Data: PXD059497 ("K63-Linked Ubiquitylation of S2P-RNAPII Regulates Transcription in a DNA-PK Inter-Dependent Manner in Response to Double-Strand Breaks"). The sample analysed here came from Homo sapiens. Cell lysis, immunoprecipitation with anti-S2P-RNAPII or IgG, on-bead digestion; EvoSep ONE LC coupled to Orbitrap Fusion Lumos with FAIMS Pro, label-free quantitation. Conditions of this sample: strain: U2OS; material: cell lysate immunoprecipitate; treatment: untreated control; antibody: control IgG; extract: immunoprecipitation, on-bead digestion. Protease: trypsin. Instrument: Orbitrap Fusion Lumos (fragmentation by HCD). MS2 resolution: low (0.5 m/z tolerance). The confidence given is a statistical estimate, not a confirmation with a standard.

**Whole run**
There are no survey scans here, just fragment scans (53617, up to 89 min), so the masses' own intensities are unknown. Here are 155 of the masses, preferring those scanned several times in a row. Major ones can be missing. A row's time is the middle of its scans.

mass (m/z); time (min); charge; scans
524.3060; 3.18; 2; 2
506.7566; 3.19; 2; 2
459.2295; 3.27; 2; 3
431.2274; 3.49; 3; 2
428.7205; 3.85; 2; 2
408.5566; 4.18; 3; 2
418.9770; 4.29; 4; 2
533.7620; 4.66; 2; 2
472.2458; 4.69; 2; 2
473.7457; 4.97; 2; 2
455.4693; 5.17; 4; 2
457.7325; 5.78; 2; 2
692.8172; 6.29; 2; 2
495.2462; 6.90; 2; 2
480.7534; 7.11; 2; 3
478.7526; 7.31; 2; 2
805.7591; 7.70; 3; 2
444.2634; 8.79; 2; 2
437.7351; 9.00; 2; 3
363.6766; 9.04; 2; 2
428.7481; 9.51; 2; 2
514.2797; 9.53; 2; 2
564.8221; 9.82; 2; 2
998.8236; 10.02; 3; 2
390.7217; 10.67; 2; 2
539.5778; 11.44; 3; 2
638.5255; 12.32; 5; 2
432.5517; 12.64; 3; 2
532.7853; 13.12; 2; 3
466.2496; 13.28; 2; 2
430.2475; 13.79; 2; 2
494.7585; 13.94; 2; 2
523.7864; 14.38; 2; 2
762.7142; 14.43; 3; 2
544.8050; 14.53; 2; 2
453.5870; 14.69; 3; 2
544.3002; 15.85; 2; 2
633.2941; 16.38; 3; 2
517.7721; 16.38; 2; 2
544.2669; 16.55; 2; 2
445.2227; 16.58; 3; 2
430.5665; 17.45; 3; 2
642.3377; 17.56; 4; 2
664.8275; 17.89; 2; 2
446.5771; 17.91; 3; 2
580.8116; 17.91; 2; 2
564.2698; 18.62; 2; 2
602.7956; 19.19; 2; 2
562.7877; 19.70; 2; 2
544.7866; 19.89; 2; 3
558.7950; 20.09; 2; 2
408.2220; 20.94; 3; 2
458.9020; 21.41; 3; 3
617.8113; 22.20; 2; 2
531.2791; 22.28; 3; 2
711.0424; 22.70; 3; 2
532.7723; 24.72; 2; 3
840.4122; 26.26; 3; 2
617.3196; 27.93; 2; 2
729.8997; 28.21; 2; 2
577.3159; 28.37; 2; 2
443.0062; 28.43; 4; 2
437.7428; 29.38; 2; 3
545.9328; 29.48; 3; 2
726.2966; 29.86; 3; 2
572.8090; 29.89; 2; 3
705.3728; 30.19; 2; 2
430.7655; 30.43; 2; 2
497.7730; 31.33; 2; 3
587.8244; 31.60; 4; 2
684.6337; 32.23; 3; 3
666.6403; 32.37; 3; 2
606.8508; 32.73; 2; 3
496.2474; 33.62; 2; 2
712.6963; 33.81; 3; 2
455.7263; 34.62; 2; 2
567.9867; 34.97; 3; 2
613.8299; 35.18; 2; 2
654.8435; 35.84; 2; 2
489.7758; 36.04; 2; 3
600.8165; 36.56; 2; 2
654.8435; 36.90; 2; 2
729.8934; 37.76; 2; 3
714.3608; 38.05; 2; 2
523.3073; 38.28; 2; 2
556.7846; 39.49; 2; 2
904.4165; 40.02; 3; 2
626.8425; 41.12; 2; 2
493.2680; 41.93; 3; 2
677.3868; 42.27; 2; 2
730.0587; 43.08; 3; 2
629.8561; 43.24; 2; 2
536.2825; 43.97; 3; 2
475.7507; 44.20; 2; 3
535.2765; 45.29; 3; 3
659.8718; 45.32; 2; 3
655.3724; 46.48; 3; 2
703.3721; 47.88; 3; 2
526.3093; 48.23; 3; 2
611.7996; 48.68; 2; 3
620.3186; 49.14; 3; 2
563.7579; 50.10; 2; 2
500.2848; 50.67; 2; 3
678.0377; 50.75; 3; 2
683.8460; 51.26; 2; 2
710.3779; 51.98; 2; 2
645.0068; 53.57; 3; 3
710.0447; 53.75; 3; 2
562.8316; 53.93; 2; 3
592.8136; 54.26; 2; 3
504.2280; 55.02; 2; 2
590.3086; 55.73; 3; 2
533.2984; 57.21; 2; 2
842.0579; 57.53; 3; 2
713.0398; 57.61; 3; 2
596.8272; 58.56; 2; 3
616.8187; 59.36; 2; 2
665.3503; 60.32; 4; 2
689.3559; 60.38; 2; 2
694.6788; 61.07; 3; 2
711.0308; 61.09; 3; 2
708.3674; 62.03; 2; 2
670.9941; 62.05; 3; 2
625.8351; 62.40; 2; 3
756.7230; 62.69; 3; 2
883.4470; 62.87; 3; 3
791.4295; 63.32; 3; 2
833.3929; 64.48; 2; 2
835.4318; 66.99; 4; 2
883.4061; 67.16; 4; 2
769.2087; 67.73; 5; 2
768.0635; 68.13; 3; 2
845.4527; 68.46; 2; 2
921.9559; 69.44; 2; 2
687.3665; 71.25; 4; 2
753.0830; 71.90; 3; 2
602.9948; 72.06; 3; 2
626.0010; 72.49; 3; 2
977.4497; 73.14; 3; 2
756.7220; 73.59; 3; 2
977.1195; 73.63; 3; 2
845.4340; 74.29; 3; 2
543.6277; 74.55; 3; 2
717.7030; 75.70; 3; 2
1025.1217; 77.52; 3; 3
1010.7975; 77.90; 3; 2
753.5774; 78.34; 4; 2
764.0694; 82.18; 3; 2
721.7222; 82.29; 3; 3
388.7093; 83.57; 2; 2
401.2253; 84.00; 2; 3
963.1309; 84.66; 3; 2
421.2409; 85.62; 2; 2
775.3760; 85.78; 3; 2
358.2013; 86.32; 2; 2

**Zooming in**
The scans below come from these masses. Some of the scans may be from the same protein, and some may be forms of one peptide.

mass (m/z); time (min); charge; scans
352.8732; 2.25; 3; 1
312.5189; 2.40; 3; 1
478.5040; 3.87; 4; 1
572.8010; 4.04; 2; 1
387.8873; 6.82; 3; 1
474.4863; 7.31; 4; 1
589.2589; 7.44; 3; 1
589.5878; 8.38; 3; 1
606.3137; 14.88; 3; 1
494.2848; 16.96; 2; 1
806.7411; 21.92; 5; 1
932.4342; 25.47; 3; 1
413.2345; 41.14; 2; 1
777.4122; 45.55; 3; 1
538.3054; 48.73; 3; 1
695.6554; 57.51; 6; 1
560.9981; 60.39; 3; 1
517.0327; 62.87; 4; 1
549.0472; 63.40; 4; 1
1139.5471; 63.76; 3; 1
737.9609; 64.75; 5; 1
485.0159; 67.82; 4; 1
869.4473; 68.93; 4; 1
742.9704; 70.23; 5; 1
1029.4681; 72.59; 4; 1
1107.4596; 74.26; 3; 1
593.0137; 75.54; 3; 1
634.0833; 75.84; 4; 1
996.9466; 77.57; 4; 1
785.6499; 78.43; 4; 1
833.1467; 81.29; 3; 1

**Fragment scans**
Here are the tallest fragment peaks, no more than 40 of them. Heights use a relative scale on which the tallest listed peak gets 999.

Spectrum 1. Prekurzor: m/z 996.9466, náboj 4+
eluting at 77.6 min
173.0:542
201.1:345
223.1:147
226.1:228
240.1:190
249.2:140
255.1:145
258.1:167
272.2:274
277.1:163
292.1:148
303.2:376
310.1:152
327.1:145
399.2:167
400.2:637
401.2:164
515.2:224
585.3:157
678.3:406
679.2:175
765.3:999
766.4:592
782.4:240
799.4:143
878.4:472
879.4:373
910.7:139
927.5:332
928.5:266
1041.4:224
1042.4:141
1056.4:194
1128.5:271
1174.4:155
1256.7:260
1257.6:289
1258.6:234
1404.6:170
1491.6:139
Rank 1: SLGSLPKVEETDMEDEFEQPTMSFESYLSYDQPR (probable)
Explained peaks: {"y6": 765.3, "y3": 400.2, "y6 13C": 766.4, "a2 or b4^2": 173.0, "y7": 878.4, "y5": 678.3, "b2": 201.1, "y10": 1257.6, "y2": 272.2, "y9": 1128.5, "b12": 1256.7, "b8": 782.4, "y10 13C": 1258.6, "y8": 1041.4, "y4": 515.2, "b3-H2O": 240.1, "y5 13C": 679.2, "y11": 1404.6, "b3": 258.1, "y3 13C": 401.2, "b4-H2O": 327.1, "y2-NH3": 255.1, "y8 13C": 1042.4, "y12": 1491.6}

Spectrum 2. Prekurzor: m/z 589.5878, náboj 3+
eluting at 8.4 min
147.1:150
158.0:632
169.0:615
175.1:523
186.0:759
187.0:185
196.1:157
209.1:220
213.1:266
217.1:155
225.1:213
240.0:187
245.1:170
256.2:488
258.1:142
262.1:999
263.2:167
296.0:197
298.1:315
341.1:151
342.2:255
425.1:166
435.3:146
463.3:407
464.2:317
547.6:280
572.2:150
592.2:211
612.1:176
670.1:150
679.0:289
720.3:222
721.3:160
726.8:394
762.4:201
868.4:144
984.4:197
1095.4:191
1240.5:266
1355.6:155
Rank 1: NAEPDEQDFEKSN[+0.9840]SR (secure)
Explained peaks: {"y2": 262.1, "b2": 186.0, "b2-NH3": 169.0, "y1": 175.1, "y12^2": 726.8, "b3-NH3": 298.1, "y10": 1240.5, "y5": 592.2, "y2-NH3": 245.1, "y6": 721.3, "y11": 1355.6, "y7": 868.4}

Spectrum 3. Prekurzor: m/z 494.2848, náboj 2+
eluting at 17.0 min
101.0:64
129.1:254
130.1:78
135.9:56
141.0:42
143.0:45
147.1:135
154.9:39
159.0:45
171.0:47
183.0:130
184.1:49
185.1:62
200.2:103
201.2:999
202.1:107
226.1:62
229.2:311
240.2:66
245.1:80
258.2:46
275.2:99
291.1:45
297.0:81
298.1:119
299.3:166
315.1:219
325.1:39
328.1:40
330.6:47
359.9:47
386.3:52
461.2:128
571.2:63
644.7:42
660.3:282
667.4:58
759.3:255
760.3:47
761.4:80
Rank 1: DLVAQWKK (secure)
Explained peaks: {"a2": 201.2, "b2": 229.2, "y5": 660.3, "y6": 759.3, "y1-H2O": 129.1, "y1": 147.1, "y3": 461.2, "y2": 275.2, "y5^2": 330.6, "y6 13C": 760.3, "y2-NH3": 258.2, "imm W": 159.0, "b3": 328.1}

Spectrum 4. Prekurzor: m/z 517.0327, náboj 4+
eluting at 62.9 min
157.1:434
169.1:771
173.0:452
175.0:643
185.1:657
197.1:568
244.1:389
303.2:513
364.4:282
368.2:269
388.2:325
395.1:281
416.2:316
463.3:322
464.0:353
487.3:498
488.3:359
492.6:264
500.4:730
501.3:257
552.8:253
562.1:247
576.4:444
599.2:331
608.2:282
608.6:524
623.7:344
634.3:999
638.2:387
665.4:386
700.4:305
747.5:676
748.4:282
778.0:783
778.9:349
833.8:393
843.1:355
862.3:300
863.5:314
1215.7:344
Rank 1: VPPSIQDLTDHDLFAIKR (secure)
Explained peaks: {"y5": 634.3, "a2": 169.1, "y8^2": 500.4, "y6": 747.5, "y1": 175.0, "b2": 197.1, "y10^2": 608.6, "y2": 303.2, "y4": 487.3, "y1-H2O": 157.1, "y4^2": 244.1, "y14^2": 843.1, "y10": 1215.7, "y16^3": 623.7, "y3": 416.2, "y6 13C": 748.4}

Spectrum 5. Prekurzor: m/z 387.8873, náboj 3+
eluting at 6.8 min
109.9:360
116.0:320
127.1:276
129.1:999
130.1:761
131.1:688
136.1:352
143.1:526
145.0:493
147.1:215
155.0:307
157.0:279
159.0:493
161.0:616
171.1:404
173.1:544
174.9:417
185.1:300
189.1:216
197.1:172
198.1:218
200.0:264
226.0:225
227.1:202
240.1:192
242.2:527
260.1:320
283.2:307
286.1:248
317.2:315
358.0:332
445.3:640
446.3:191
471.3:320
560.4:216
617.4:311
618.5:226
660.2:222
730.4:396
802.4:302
Rank 1: TSATALGDKGLK (secure)
Explained peaks: {"y4": 445.3, "a2": 161.0, "y2-H2O": 242.2, "b2-H2O": 171.1, "y7": 730.4, "y2 or b3": 260.1, "y3": 317.2, "y6": 617.4, "y5": 560.4, "b2": 189.1, "y1": 147.1, "y4 13C": 446.3}

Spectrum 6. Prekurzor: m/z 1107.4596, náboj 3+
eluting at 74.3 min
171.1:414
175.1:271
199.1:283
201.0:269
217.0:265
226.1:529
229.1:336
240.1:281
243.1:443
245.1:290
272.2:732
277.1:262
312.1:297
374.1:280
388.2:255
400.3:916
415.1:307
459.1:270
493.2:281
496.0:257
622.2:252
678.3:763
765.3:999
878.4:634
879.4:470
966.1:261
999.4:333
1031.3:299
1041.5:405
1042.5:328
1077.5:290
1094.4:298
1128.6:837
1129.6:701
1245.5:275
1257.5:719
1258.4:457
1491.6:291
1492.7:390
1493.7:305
Rank 1: VEETDM[+15.9949]EDEFEQPTMSFESYLSYDQPR via the M+2 peak (probable); VEETDMEDEFEQPTM[+15.9949]SFESYLSYDQPR via the M+2 peak (outside chance)
Explained peaks (first sequence): {"y6": 765.3, "y3": 400.3, "y9": 1128.6, "y5": 678.3, "y2": 272.2, "y10": 1257.5, "y9 13C": 1129.6, "y7": 878.4, "y10 13C": 1258.4, "y8": 1041.5, "b2": 229.1, "y8 13C": 1042.5, "b17^2": 1031.3, "b9": 1094.4, "y12": 1491.6, "y1": 175.1, "b4": 459.1, "a2 or y3^2": 201.0, "y16-H2O^2": 966.1}

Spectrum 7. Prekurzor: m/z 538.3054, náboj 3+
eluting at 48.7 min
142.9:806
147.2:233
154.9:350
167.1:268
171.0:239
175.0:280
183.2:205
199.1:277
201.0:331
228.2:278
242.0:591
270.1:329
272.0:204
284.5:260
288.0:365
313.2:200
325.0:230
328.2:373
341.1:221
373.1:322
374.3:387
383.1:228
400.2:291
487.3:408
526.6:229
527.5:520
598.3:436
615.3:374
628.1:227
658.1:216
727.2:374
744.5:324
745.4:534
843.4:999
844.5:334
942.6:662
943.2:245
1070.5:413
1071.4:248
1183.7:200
Rank 1: AAESALQVVEKLQAR (secure)
Explained peaks: {"y7": 843.4, "b2": 142.9, "y8": 942.6, "y9": 1070.5, "y4": 487.3, "y3": 374.3, "y5": 615.3, "y7 13C": 844.5, "y6": 744.5, "y1": 175.0, "y2-H2O": 228.2, "y9 13C": 1071.4, "y9-H2O^2": 526.6, "y11^2": 628.1, "b4-H2O": 341.1, "b3": 272.0, "y10": 1183.7}

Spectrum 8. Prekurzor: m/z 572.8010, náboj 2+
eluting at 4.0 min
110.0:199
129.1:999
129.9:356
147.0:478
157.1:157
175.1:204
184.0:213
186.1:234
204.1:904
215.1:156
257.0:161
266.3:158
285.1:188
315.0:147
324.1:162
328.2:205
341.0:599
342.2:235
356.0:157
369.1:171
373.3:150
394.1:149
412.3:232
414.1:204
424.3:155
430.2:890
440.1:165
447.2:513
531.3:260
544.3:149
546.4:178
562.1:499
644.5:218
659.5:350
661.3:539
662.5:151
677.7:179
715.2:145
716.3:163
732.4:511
Rank 1: GSNNLKTPEGK (secure)
Explained peaks: {"y1-H2O": 129.1, "y2": 204.1, "y4": 430.2, "y1": 147.0, "y6": 659.5, "y5": 531.3, "y2-H2O": 186.1, "y5^2": 266.3, "b4-NH3": 356.0, "b4": 373.3, "y10^2": 544.3, "b7": 715.2}

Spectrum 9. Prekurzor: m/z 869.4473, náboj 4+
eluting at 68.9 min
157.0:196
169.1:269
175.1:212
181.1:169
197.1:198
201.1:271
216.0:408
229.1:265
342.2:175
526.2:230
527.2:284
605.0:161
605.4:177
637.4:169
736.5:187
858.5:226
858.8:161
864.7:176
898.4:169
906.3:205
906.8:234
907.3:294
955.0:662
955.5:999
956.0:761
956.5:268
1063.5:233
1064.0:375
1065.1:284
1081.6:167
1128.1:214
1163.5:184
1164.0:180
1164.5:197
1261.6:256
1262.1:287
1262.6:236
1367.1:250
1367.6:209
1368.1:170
Rank 1: SQPSPMLPLPVAEGC[+57.0215]PPPALTEEMLLKREER via the M+2 peak (probable)
Explained peaks: {"y16^2": 955.5, "b2": 216.0, "y18^2": 1064.0, "y22^2": 1262.1, "y24^2": 1367.1, "y15^2": 906.8, "y19^2": 1128.1, "y1": 175.1, "y1-H2O or b3^2": 157.0, "y20^2": 1163.5, "prec-H2O^4": 864.7, "y15^3": 605.0}

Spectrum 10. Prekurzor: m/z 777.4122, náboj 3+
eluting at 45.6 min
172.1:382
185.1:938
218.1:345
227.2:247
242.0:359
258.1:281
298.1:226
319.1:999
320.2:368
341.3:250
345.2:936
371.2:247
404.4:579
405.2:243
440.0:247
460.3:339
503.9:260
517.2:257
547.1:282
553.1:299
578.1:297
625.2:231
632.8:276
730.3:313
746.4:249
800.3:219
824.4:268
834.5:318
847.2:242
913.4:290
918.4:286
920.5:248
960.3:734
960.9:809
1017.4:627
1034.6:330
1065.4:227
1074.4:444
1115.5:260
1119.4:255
Rank 1: IALLNIYRNPQNSSQSADGLR (probable)
Explained peaks: {"b2": 185.1, "y3": 345.2, "y17^2": 960.9, "y18^2": 1017.4, "y4": 460.3, "y10": 1034.6, "y7": 746.4, "y9": 920.5, "y15^2": 847.2, "b3": 298.1}

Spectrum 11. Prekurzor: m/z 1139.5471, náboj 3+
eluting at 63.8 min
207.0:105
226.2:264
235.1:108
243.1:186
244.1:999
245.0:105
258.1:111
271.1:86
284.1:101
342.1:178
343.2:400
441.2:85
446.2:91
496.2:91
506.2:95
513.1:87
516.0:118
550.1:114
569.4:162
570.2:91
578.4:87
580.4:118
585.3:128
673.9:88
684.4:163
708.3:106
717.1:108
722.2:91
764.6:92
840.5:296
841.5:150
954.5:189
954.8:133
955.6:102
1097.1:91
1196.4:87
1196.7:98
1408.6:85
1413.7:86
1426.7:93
Rank 1: GLSFENGKGPELDSVMNSENDELNGVNQVVPK (probable)
Explained peaks: {"y2": 244.1, "y3": 343.2, "y8": 840.5, "y2-H2O": 226.2, "y9": 954.5, "y6": 684.4, "y8 13C": 841.5, "b3": 258.1, "y11": 1196.7, "a5": 506.2, "b9^2": 446.2, "b14-H2O": 1413.7, "y13-NH3": 1408.6}

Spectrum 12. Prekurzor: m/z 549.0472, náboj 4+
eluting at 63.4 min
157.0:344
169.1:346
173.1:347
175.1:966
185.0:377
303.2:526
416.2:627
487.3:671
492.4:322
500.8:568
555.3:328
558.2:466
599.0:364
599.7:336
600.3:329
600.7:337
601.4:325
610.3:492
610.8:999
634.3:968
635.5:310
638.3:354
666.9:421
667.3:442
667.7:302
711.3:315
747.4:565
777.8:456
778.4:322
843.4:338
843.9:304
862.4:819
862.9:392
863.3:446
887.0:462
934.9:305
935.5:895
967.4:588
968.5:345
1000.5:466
Against scan 4, the neutral mass is about 128.06 Da heavier. Recurring here: that scan's y1, y2, y3, y4, y5, y6 and y14^2.
Rank 1: GAVPPSIQDLTDHDLFAIKR (secure)
Explained peaks: {"y5": 634.3, "y1": 175.1, "y7": 862.4, "y4": 487.3, "y3": 416.2, "y6": 747.4, "y2": 303.2, "y14^2": 843.4, "y5 13C": 635.5, "y16^2": 934.9}

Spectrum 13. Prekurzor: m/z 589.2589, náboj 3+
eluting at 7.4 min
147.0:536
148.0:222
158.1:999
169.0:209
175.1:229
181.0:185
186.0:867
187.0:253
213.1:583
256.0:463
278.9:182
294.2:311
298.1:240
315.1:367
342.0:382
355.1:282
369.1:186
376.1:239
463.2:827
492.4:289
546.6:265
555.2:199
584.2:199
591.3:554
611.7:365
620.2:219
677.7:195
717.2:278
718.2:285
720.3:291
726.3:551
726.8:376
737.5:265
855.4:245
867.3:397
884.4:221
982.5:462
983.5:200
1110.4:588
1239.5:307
Compared with scan 2, this peptide measures about 0.99 Da lighter. The peaks in common include that scan's b2, y1 and y12^2.
Rank 1: NAEPDEQDFEKSNSR (secure)
Explained peaks: {"a2": 158.1, "b2": 186.0, "y4": 463.2, "y9": 1110.4, "y5": 591.3, "y12^2": 726.3, "y8": 982.5, "y7": 867.3, "b3": 315.1, "y10": 1239.5, "y6": 720.3, "y9-H2O^2": 546.6, "b3-NH3": 298.1, "y3": 376.1, "y1": 175.1, "y10^2": 620.2, "b2-NH3": 169.0, "y8 13C": 983.5, "y11^2": 677.7}

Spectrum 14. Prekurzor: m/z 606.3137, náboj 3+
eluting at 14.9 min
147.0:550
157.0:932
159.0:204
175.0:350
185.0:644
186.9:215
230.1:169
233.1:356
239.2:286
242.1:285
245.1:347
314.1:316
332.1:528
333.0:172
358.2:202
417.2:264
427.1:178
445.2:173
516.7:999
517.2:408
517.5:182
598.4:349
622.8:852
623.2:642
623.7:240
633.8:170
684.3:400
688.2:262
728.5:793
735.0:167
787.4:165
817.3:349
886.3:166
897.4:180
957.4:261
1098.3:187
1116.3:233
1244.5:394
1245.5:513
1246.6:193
Rank 1: SPFLKPDERAPTEMAK (secure)
Explained peaks: {"y9^2": 516.7, "a2": 157.0, "y11^2": 622.8, "b2": 185.0, "y1": 147.0, "b3": 332.1, "y11": 1244.5, "y3^2": 175.0, "y14^2": 817.3, "b3-H2O": 314.1, "a4": 417.2, "b8-NH3": 897.4, "b4-H2O": 427.1, "b4": 445.2, "b13^2": 735.0, "y8-NH3 or a8": 886.3}

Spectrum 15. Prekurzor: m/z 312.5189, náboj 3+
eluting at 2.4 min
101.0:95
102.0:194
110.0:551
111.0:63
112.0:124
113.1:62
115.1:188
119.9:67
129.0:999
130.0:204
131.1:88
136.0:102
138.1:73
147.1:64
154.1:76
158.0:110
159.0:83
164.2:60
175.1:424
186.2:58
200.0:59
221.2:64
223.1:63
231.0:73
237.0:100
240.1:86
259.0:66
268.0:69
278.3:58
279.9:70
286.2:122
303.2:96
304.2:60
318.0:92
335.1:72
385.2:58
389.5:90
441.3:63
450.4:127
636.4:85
Rank 1: TGAAGKFKR (secure)
Explained peaks: {"y1": 175.1, "y3": 450.4, "y2-NH3": 286.2, "y1-NH3": 158.0, "y2": 303.2, "y5^2": 318.0, "y7^2": 389.5}

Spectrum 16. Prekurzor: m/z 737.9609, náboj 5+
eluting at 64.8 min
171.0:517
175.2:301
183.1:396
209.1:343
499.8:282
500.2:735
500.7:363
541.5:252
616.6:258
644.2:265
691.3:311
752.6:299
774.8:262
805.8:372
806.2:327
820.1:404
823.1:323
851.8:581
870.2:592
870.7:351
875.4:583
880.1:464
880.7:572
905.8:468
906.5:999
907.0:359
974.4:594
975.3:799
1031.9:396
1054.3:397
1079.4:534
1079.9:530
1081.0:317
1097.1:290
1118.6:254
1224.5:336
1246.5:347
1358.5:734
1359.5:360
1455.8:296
Rank 1: AVIDLNNRWFNGQPIHAELSPVTDFREAC[+57.0215]C[+57.0215]R (probable)
Explained peaks: {"y16^2 or b17^2": 974.4, "b15^2": 870.2, "y18^2": 1079.4, "b2": 171.0, "y15^2": 905.8, "y21^3": 820.1, "y1": 175.2, "y7^2": 499.8, "b9^2": 541.5}

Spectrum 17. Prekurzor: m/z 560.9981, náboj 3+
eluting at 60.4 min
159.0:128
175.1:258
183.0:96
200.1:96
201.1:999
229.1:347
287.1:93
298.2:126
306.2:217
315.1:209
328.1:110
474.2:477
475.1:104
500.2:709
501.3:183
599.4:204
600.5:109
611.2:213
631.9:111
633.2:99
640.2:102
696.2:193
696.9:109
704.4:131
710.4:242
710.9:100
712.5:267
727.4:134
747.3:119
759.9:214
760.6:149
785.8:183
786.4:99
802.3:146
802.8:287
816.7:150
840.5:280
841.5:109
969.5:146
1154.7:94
Relative to scan 3, the neutral mass is about 693.42 Da heavier. Shared peaks include that scan's b2 and b3. Shifted by that mass: that scan's y1 to 840.5 (y7 here), y3 to 1154.7 (y9 here).
Rank 1: DLVAQWKKLVPVER (secure)
Explained peaks: {"a2": 201.1, "y4": 500.2, "b2": 229.1, "y7": 840.5, "y6": 712.5, "y1": 175.1, "y5": 599.4, "y4 13C": 501.3, "b8": 969.5, "y12^2": 727.4, "imm W": 159.0, "b3": 328.1, "b11^2": 640.2, "y9": 1154.7, "y2-NH3": 287.1}

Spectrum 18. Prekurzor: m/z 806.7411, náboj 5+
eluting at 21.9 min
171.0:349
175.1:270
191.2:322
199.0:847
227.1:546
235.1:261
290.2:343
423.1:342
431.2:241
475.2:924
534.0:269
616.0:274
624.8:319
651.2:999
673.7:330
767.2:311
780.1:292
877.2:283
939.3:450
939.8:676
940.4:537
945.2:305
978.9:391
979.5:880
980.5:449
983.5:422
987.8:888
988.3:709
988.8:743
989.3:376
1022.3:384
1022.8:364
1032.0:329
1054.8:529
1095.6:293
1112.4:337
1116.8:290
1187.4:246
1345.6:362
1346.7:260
Rank 1: MSPTYSSDPESSDYGHVQSPPSC[+57.0215]TSPHQMYVDHYR (probable)
Explained peaks: {"y3": 475.2, "y27^3": 1054.8, "y7": 983.5, "y26^3": 1022.3, "y10": 1345.6, "a2": 191.2, "y9^2": 624.8, "y18^2": 1095.6, "y9-H2O^2": 616.0, "y1": 175.1, "y10 13C": 1346.7}

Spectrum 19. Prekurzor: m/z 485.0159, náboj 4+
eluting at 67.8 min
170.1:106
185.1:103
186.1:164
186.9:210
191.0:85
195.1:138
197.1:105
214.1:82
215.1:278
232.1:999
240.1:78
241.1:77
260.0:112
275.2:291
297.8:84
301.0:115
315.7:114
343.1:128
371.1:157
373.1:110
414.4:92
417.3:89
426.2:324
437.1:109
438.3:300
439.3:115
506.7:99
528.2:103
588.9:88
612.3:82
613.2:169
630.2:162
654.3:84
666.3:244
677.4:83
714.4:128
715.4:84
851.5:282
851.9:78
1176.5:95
Rank 1: C[+57.0215]VLKELETLGKDLYGAK (secure)
Explained peaks: {"a2": 232.1, "y8^2": 426.2, "y4": 438.3, "y3": 275.2, "y8": 851.5, "y6": 666.3, "b5-NH3": 613.2, "b5": 630.2, "y4 13C": 439.3, "b5^2": 315.7, "b2": 260.0, "b3": 373.1, "b7^2 or y12^3": 437.1, "y8-H2O^2": 417.3, "y11-H2O^2": 588.9, "y12^2": 654.3, "b5-H2O": 612.3}

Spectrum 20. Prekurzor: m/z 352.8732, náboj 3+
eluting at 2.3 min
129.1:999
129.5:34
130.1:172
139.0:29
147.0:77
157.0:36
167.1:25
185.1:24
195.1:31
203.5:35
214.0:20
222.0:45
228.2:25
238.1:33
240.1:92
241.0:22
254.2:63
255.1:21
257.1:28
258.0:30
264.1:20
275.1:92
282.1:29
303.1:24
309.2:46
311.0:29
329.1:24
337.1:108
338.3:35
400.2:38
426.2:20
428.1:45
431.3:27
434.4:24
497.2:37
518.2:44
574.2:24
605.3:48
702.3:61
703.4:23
Rank 1: EKPPSSGVKK (secure)
Explained peaks: {"y1-H2O": 129.1, "b3-H2O": 337.1, "b2-H2O": 240.1, "y2": 275.1, "y1": 147.0, "y7": 702.3, "y6": 605.3, "y5": 518.2, "y8^2": 400.2, "b2": 258.0, "y2-H2O": 257.1, "y4": 431.3, "y6^2": 303.1, "y7 13C": 703.4}

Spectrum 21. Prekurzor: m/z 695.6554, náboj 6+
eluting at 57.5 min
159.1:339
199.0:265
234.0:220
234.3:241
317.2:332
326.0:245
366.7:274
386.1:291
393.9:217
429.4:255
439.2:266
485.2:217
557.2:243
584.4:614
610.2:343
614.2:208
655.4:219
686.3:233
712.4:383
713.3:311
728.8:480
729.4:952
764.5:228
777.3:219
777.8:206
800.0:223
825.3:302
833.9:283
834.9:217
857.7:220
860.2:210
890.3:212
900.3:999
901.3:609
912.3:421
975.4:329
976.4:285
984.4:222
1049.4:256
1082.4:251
Rank 1: GGSLRGGAEDPSKEDPLQIMGHLTSEDGDHFSDVHFDSK via the M+1 peak (uncertain)
Explained peaks: {"b10": 900.3, "b10 13C": 901.3, "b15^2": 728.8, "y5^2": 317.2, "b17^2": 833.9, "y6^2": 366.7, "y2": 234.3, "b29^3": 984.4, "b16^2": 777.8}

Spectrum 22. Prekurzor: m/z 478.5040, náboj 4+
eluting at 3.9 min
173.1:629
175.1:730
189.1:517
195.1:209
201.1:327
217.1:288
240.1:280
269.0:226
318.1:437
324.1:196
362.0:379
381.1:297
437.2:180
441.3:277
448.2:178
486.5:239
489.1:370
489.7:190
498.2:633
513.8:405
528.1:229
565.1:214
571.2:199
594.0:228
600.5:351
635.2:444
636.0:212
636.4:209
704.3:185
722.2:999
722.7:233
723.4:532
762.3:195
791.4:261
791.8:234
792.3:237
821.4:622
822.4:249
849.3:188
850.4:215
Rank 1: LSELERPHKVSHGHER (secure)
Explained peaks: {"y6": 722.2, "y1": 175.1, "y4": 498.2, "a2": 173.1, "y7": 821.4, "y5": 635.2, "y5^2": 318.1, "b2": 201.1, "y13^2": 791.4, "y7 13C": 822.4, "y13^3": 528.1, "y5 13C": 636.0, "y14^3": 571.2, "y6-H2O": 704.3}

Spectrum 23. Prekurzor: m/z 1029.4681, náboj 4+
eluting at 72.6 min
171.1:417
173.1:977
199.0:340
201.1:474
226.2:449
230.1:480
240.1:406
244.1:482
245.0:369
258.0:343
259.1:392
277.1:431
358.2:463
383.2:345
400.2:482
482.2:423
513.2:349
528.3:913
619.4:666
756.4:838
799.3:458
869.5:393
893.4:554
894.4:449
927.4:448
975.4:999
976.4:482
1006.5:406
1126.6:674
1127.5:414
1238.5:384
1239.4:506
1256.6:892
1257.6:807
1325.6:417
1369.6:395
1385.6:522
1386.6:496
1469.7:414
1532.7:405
Rank 1: SLGSLPKVEETDMEDEFEQPTMSFESYLSYDQ[+0.9840]PRK via the M+1 peak (uncertain); SLGSLPKVEETDMEDEFEQ[+0.9840]PTMSFESYLSYDQPRK via the M+1 peak (uncertain); SLGSLPKVEETDMEDEFEQPTMSFESYLSYDQPRK via the M+2 peak (outside chance)
Explained peaks (first sequence): {"y16^2": 975.4, "a2": 173.1, "b12": 1256.6, "y10": 1257.6, "y11": 1386.6, "y3": 400.2, "a3": 230.1, "b2": 201.1, "y7": 894.4, "b3-H2O": 240.1, "b13-H2O or y11-NH3": 1369.6, "b3": 258.0}

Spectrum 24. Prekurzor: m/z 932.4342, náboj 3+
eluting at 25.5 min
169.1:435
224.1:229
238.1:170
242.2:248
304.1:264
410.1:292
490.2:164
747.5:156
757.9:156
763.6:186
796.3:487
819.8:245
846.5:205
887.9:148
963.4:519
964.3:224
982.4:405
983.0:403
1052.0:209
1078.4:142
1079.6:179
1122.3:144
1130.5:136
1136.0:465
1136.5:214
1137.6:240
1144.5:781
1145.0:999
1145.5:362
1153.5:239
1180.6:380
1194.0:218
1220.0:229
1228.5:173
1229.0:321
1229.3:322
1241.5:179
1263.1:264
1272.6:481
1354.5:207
Rank 1: no peptide assigned

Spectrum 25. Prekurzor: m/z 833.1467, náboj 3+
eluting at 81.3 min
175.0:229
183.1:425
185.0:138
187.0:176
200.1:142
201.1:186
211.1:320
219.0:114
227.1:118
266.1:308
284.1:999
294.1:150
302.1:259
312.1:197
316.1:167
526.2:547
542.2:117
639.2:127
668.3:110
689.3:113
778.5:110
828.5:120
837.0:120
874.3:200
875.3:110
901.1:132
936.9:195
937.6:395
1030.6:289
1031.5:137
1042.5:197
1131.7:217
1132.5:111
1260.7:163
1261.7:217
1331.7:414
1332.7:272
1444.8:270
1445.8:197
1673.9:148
Rank 1: LSTLPITVDILAETGVGKTVNSLR (secure)
Explained peaks: {"b3-H2O": 284.1, "b2-H2O": 183.1, "y13": 1331.7, "y10": 1030.6, "y13 13C": 1332.7, "y14": 1444.8, "b3": 302.1, "y1": 175.0, "y11": 1131.7, "y8": 874.3, "y20^2": 1042.5, "y14 13C": 1445.8, "y18^2": 936.9, "b2": 201.1, "y12": 1260.7, "y10 13C": 1031.5, "y16^2": 837.0, "y6 or y20-H2O^3": 689.3, "y11 13C": 1132.5, "y8 13C": 875.3}

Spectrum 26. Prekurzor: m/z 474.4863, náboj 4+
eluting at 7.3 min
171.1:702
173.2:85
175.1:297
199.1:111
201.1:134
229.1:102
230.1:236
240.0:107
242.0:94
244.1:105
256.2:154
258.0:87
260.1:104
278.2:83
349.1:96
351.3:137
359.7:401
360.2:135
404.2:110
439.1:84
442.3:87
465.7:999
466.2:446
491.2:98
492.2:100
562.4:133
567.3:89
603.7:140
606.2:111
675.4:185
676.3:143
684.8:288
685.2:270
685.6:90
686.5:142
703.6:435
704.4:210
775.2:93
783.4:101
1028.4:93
Rank 1: VVVTKYC[+57.0215]DPDSYHRR (secure)
Explained peaks: {"y7^2": 465.7, "a2": 171.1, "y5^2": 359.7, "y1": 175.1, "y10^2": 684.8, "y9^2": 603.7, "b2": 199.1}

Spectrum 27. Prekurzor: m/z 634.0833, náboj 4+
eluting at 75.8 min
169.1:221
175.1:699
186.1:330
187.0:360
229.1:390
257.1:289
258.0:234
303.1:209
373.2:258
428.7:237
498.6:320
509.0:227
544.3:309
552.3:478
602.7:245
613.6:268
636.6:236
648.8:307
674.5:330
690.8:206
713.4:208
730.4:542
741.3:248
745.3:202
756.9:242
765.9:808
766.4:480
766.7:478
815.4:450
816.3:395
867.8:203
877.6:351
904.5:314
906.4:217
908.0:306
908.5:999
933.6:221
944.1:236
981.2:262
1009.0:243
Rank 1: AGGAFLMAGQVAEQLRGFNAQLQR (secure)
Explained peaks: {"y13^2": 765.9, "y1": 175.1, "y12^2": 730.4, "y14^2": 815.4, "b3": 186.1, "b10": 904.5, "y4": 544.3, "y16^2": 908.0, "b4": 257.1, "b13^2": 602.7, "y18^2": 1009.0, "y13-H2O^2": 756.9, "b3-NH3": 169.1, "y8": 933.6, "y2": 303.1}

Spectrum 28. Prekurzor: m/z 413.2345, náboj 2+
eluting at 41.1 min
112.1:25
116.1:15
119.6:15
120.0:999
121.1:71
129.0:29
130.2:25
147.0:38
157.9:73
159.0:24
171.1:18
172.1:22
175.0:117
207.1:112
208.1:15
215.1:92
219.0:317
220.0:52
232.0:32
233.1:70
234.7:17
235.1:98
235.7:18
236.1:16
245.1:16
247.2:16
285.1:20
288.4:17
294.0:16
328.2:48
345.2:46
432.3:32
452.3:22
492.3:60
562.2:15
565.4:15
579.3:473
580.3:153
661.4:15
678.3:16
Rank 1: FVSFLGR (probable)
Explained peaks: {"y5": 579.3, "a2": 219.0, "y5 13C": 580.3, "y1": 175.0, "y2-NH3": 215.1, "y4": 492.3, "y3-NH3": 328.2, "y3": 345.2, "y2": 232.0}

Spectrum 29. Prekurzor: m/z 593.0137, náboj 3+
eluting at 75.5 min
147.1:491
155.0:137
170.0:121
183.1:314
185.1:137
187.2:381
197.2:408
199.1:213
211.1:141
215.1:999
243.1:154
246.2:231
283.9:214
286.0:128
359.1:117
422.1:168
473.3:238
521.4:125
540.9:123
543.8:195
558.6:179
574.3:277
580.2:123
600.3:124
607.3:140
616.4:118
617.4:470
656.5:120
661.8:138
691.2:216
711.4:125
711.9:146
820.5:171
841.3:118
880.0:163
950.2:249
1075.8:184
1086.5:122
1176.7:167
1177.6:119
Rank 1: ELLTSFGPLKAFNLVK (secure)
Explained peaks: {"a2": 215.1, "y1": 147.1, "y11^2": 617.4, "y4": 473.3, "y2": 246.2, "b6 or y6": 691.2, "y10^2 or b10^2": 543.8, "b2": 243.1, "y13^2": 711.9, "b10 or y10": 1086.5, "y3": 359.1}

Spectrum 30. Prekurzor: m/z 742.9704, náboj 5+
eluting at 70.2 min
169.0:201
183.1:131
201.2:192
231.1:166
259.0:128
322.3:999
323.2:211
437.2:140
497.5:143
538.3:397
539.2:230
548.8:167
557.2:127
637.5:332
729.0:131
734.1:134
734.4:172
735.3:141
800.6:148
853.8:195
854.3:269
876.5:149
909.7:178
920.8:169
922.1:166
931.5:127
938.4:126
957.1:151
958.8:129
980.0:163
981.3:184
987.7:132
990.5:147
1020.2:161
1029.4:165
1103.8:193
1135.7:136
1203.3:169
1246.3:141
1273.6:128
Rank 1: EEDAEKAVIDLNNRWFNGQPIHAELSPVTDFR (probable)
Explained peaks: {"y2": 322.3, "y4": 538.3, "y5": 637.5, "y23^3": 909.7, "y6": 734.4, "a2": 231.1, "b16-H2O^2": 957.1, "y3": 437.2, "y19^2": 1135.7, "b2": 259.0}

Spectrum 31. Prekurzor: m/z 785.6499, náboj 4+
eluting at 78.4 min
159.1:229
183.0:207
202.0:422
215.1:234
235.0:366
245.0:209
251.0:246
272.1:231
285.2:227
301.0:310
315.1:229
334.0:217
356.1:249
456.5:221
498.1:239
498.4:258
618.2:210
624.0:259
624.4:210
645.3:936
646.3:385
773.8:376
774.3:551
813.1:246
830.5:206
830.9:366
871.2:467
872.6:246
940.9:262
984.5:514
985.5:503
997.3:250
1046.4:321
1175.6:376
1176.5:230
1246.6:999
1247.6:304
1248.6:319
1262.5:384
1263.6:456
Rank 1: AAFAHFPELYDFALSNVAEVDTRESLVK (probable)
Explained peaks: {"y11": 1246.6, "b6": 645.3, "y14^2": 774.3, "b9": 984.5, "b8": 871.2, "b6 13C": 646.3, "b11": 1262.5, "y10": 1175.6, "y15^2": 830.9, "y9": 1046.4, "y22^2": 1248.6, "y11 13C": 1247.6, "y11^2": 624.0, "b5": 498.4, "y18^2": 997.3, "b3-H2O": 272.1, "y10 13C": 1176.5}

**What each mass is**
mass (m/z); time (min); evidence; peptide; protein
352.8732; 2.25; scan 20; EKPPSSGVKK; ELOA
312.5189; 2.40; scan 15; TGAAGKFKR; FEN1
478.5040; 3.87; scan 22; LSELERPHKVSHGHER; ELOA
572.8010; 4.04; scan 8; GSNNLKTPEGK; ELOA
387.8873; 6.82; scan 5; TSATALGDKGLK; ELOA
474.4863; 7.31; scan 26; VVVTKYC[+57.0215]DPDSYHRR; U2AF2
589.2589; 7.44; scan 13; NAEPDEQDFEKSNSR; ELOA
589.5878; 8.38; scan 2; NAEPDEQDFEKSN[+0.9840]SR; ELOA
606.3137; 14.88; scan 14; SPFLKPDERAPTEMAK; SCAF1
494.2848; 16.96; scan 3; DLVAQWKK; ELOA
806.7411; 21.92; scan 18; MSPTYSSDPESSDYGHVQSPPSC[+57.0215]TSPHQMYVDHYR; ELOA
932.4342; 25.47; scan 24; unassigned; -
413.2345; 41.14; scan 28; FVSFLGR; KPNA2
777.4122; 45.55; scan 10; IALLNIYRNPQNSSQSADGLR; U2AF1
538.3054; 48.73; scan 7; AAESALQVVEKLQAR; ELOA
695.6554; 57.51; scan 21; GGSLRGGAEDPSKEDPLQIMGHLTSEDGDHFSDVHFDSK via the M+1 peak (uncertain); NSD1, if the peptide is right
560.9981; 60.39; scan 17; DLVAQWKKLVPVER; ELOA
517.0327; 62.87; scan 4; VPPSIQDLTDHDLFAIKR; SCAF1
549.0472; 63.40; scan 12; GAVPPSIQDLTDHDLFAIKR; SCAF1
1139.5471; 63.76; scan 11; GLSFENGKGPELDSVMNSENDELNGVNQVVPK; NSD1
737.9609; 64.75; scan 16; AVIDLNNRWFNGQPIHAELSPVTDFREAC[+57.0215]C[+57.0215]R; U2AF1
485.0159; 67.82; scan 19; C[+57.0215]VLKELETLGKDLYGAK; UTP23
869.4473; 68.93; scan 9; SQPSPMLPLPVAEGC[+57.0215]PPPALTEEMLLKREER via the M+2 peak; INO80B
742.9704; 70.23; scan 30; EEDAEKAVIDLNNRWFNGQPIHAELSPVTDFR; U2AF1
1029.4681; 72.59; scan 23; SLGSLPKVEETDMEDEFEQPTMSFESYLSYDQ[+0.9840]PRK via the M+1 peak (uncertain); ELOA
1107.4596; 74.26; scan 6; VEETDM[+15.9949]EDEFEQPTMSFESYLSYDQPR via the M+2 peak (site uncertain); ELOA
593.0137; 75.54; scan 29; ELLTSFGPLKAFNLVK; U2AF2
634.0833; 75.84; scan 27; AGGAFLMAGQVAEQLRGFNAQLQR; LAMB3
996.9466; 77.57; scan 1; SLGSLPKVEETDMEDEFEQPTMSFESYLSYDQPR; ELOA
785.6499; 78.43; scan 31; AAFAHFPELYDFALSNVAEVDTRESLVK; AQR
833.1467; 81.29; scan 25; LSTLPITVDILAETGVGKTVNSLR; ELOA

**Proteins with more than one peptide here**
- Scans 1, 2, 3, 5, 6, 7, 8, 13, 17, 18, 20, 22, 23 and 25: 13 peptides of Elongin-A (ELOA, Q14241). These scans cover residues 2-16, 33-56, 67-95, 136-151, 161-195, 291-300, 365-375, 384-418 and 426-437 of its 772 residues.
- Scans 4, 12 and 14: 3 peptides of Splicing factor, arginine/serine-rich 19 (SCAF1, Q9H7N4). These scans cover residues 684-703 and 874-889 of its 1312 residues.
- Scans 10, 16 and 30: 3 peptides of Splicing factor U2AF 35 kDa subunit (U2AF1, Q01081). These scans cover residues 46-66 and 120-156 of its 240 residues.
- Scans 26 and 29: 2 peptides of Splicing factor U2AF 65 kDa subunit (U2AF2, P26368). These scans cover residues 277-292 and 458-472 of its 475 residues.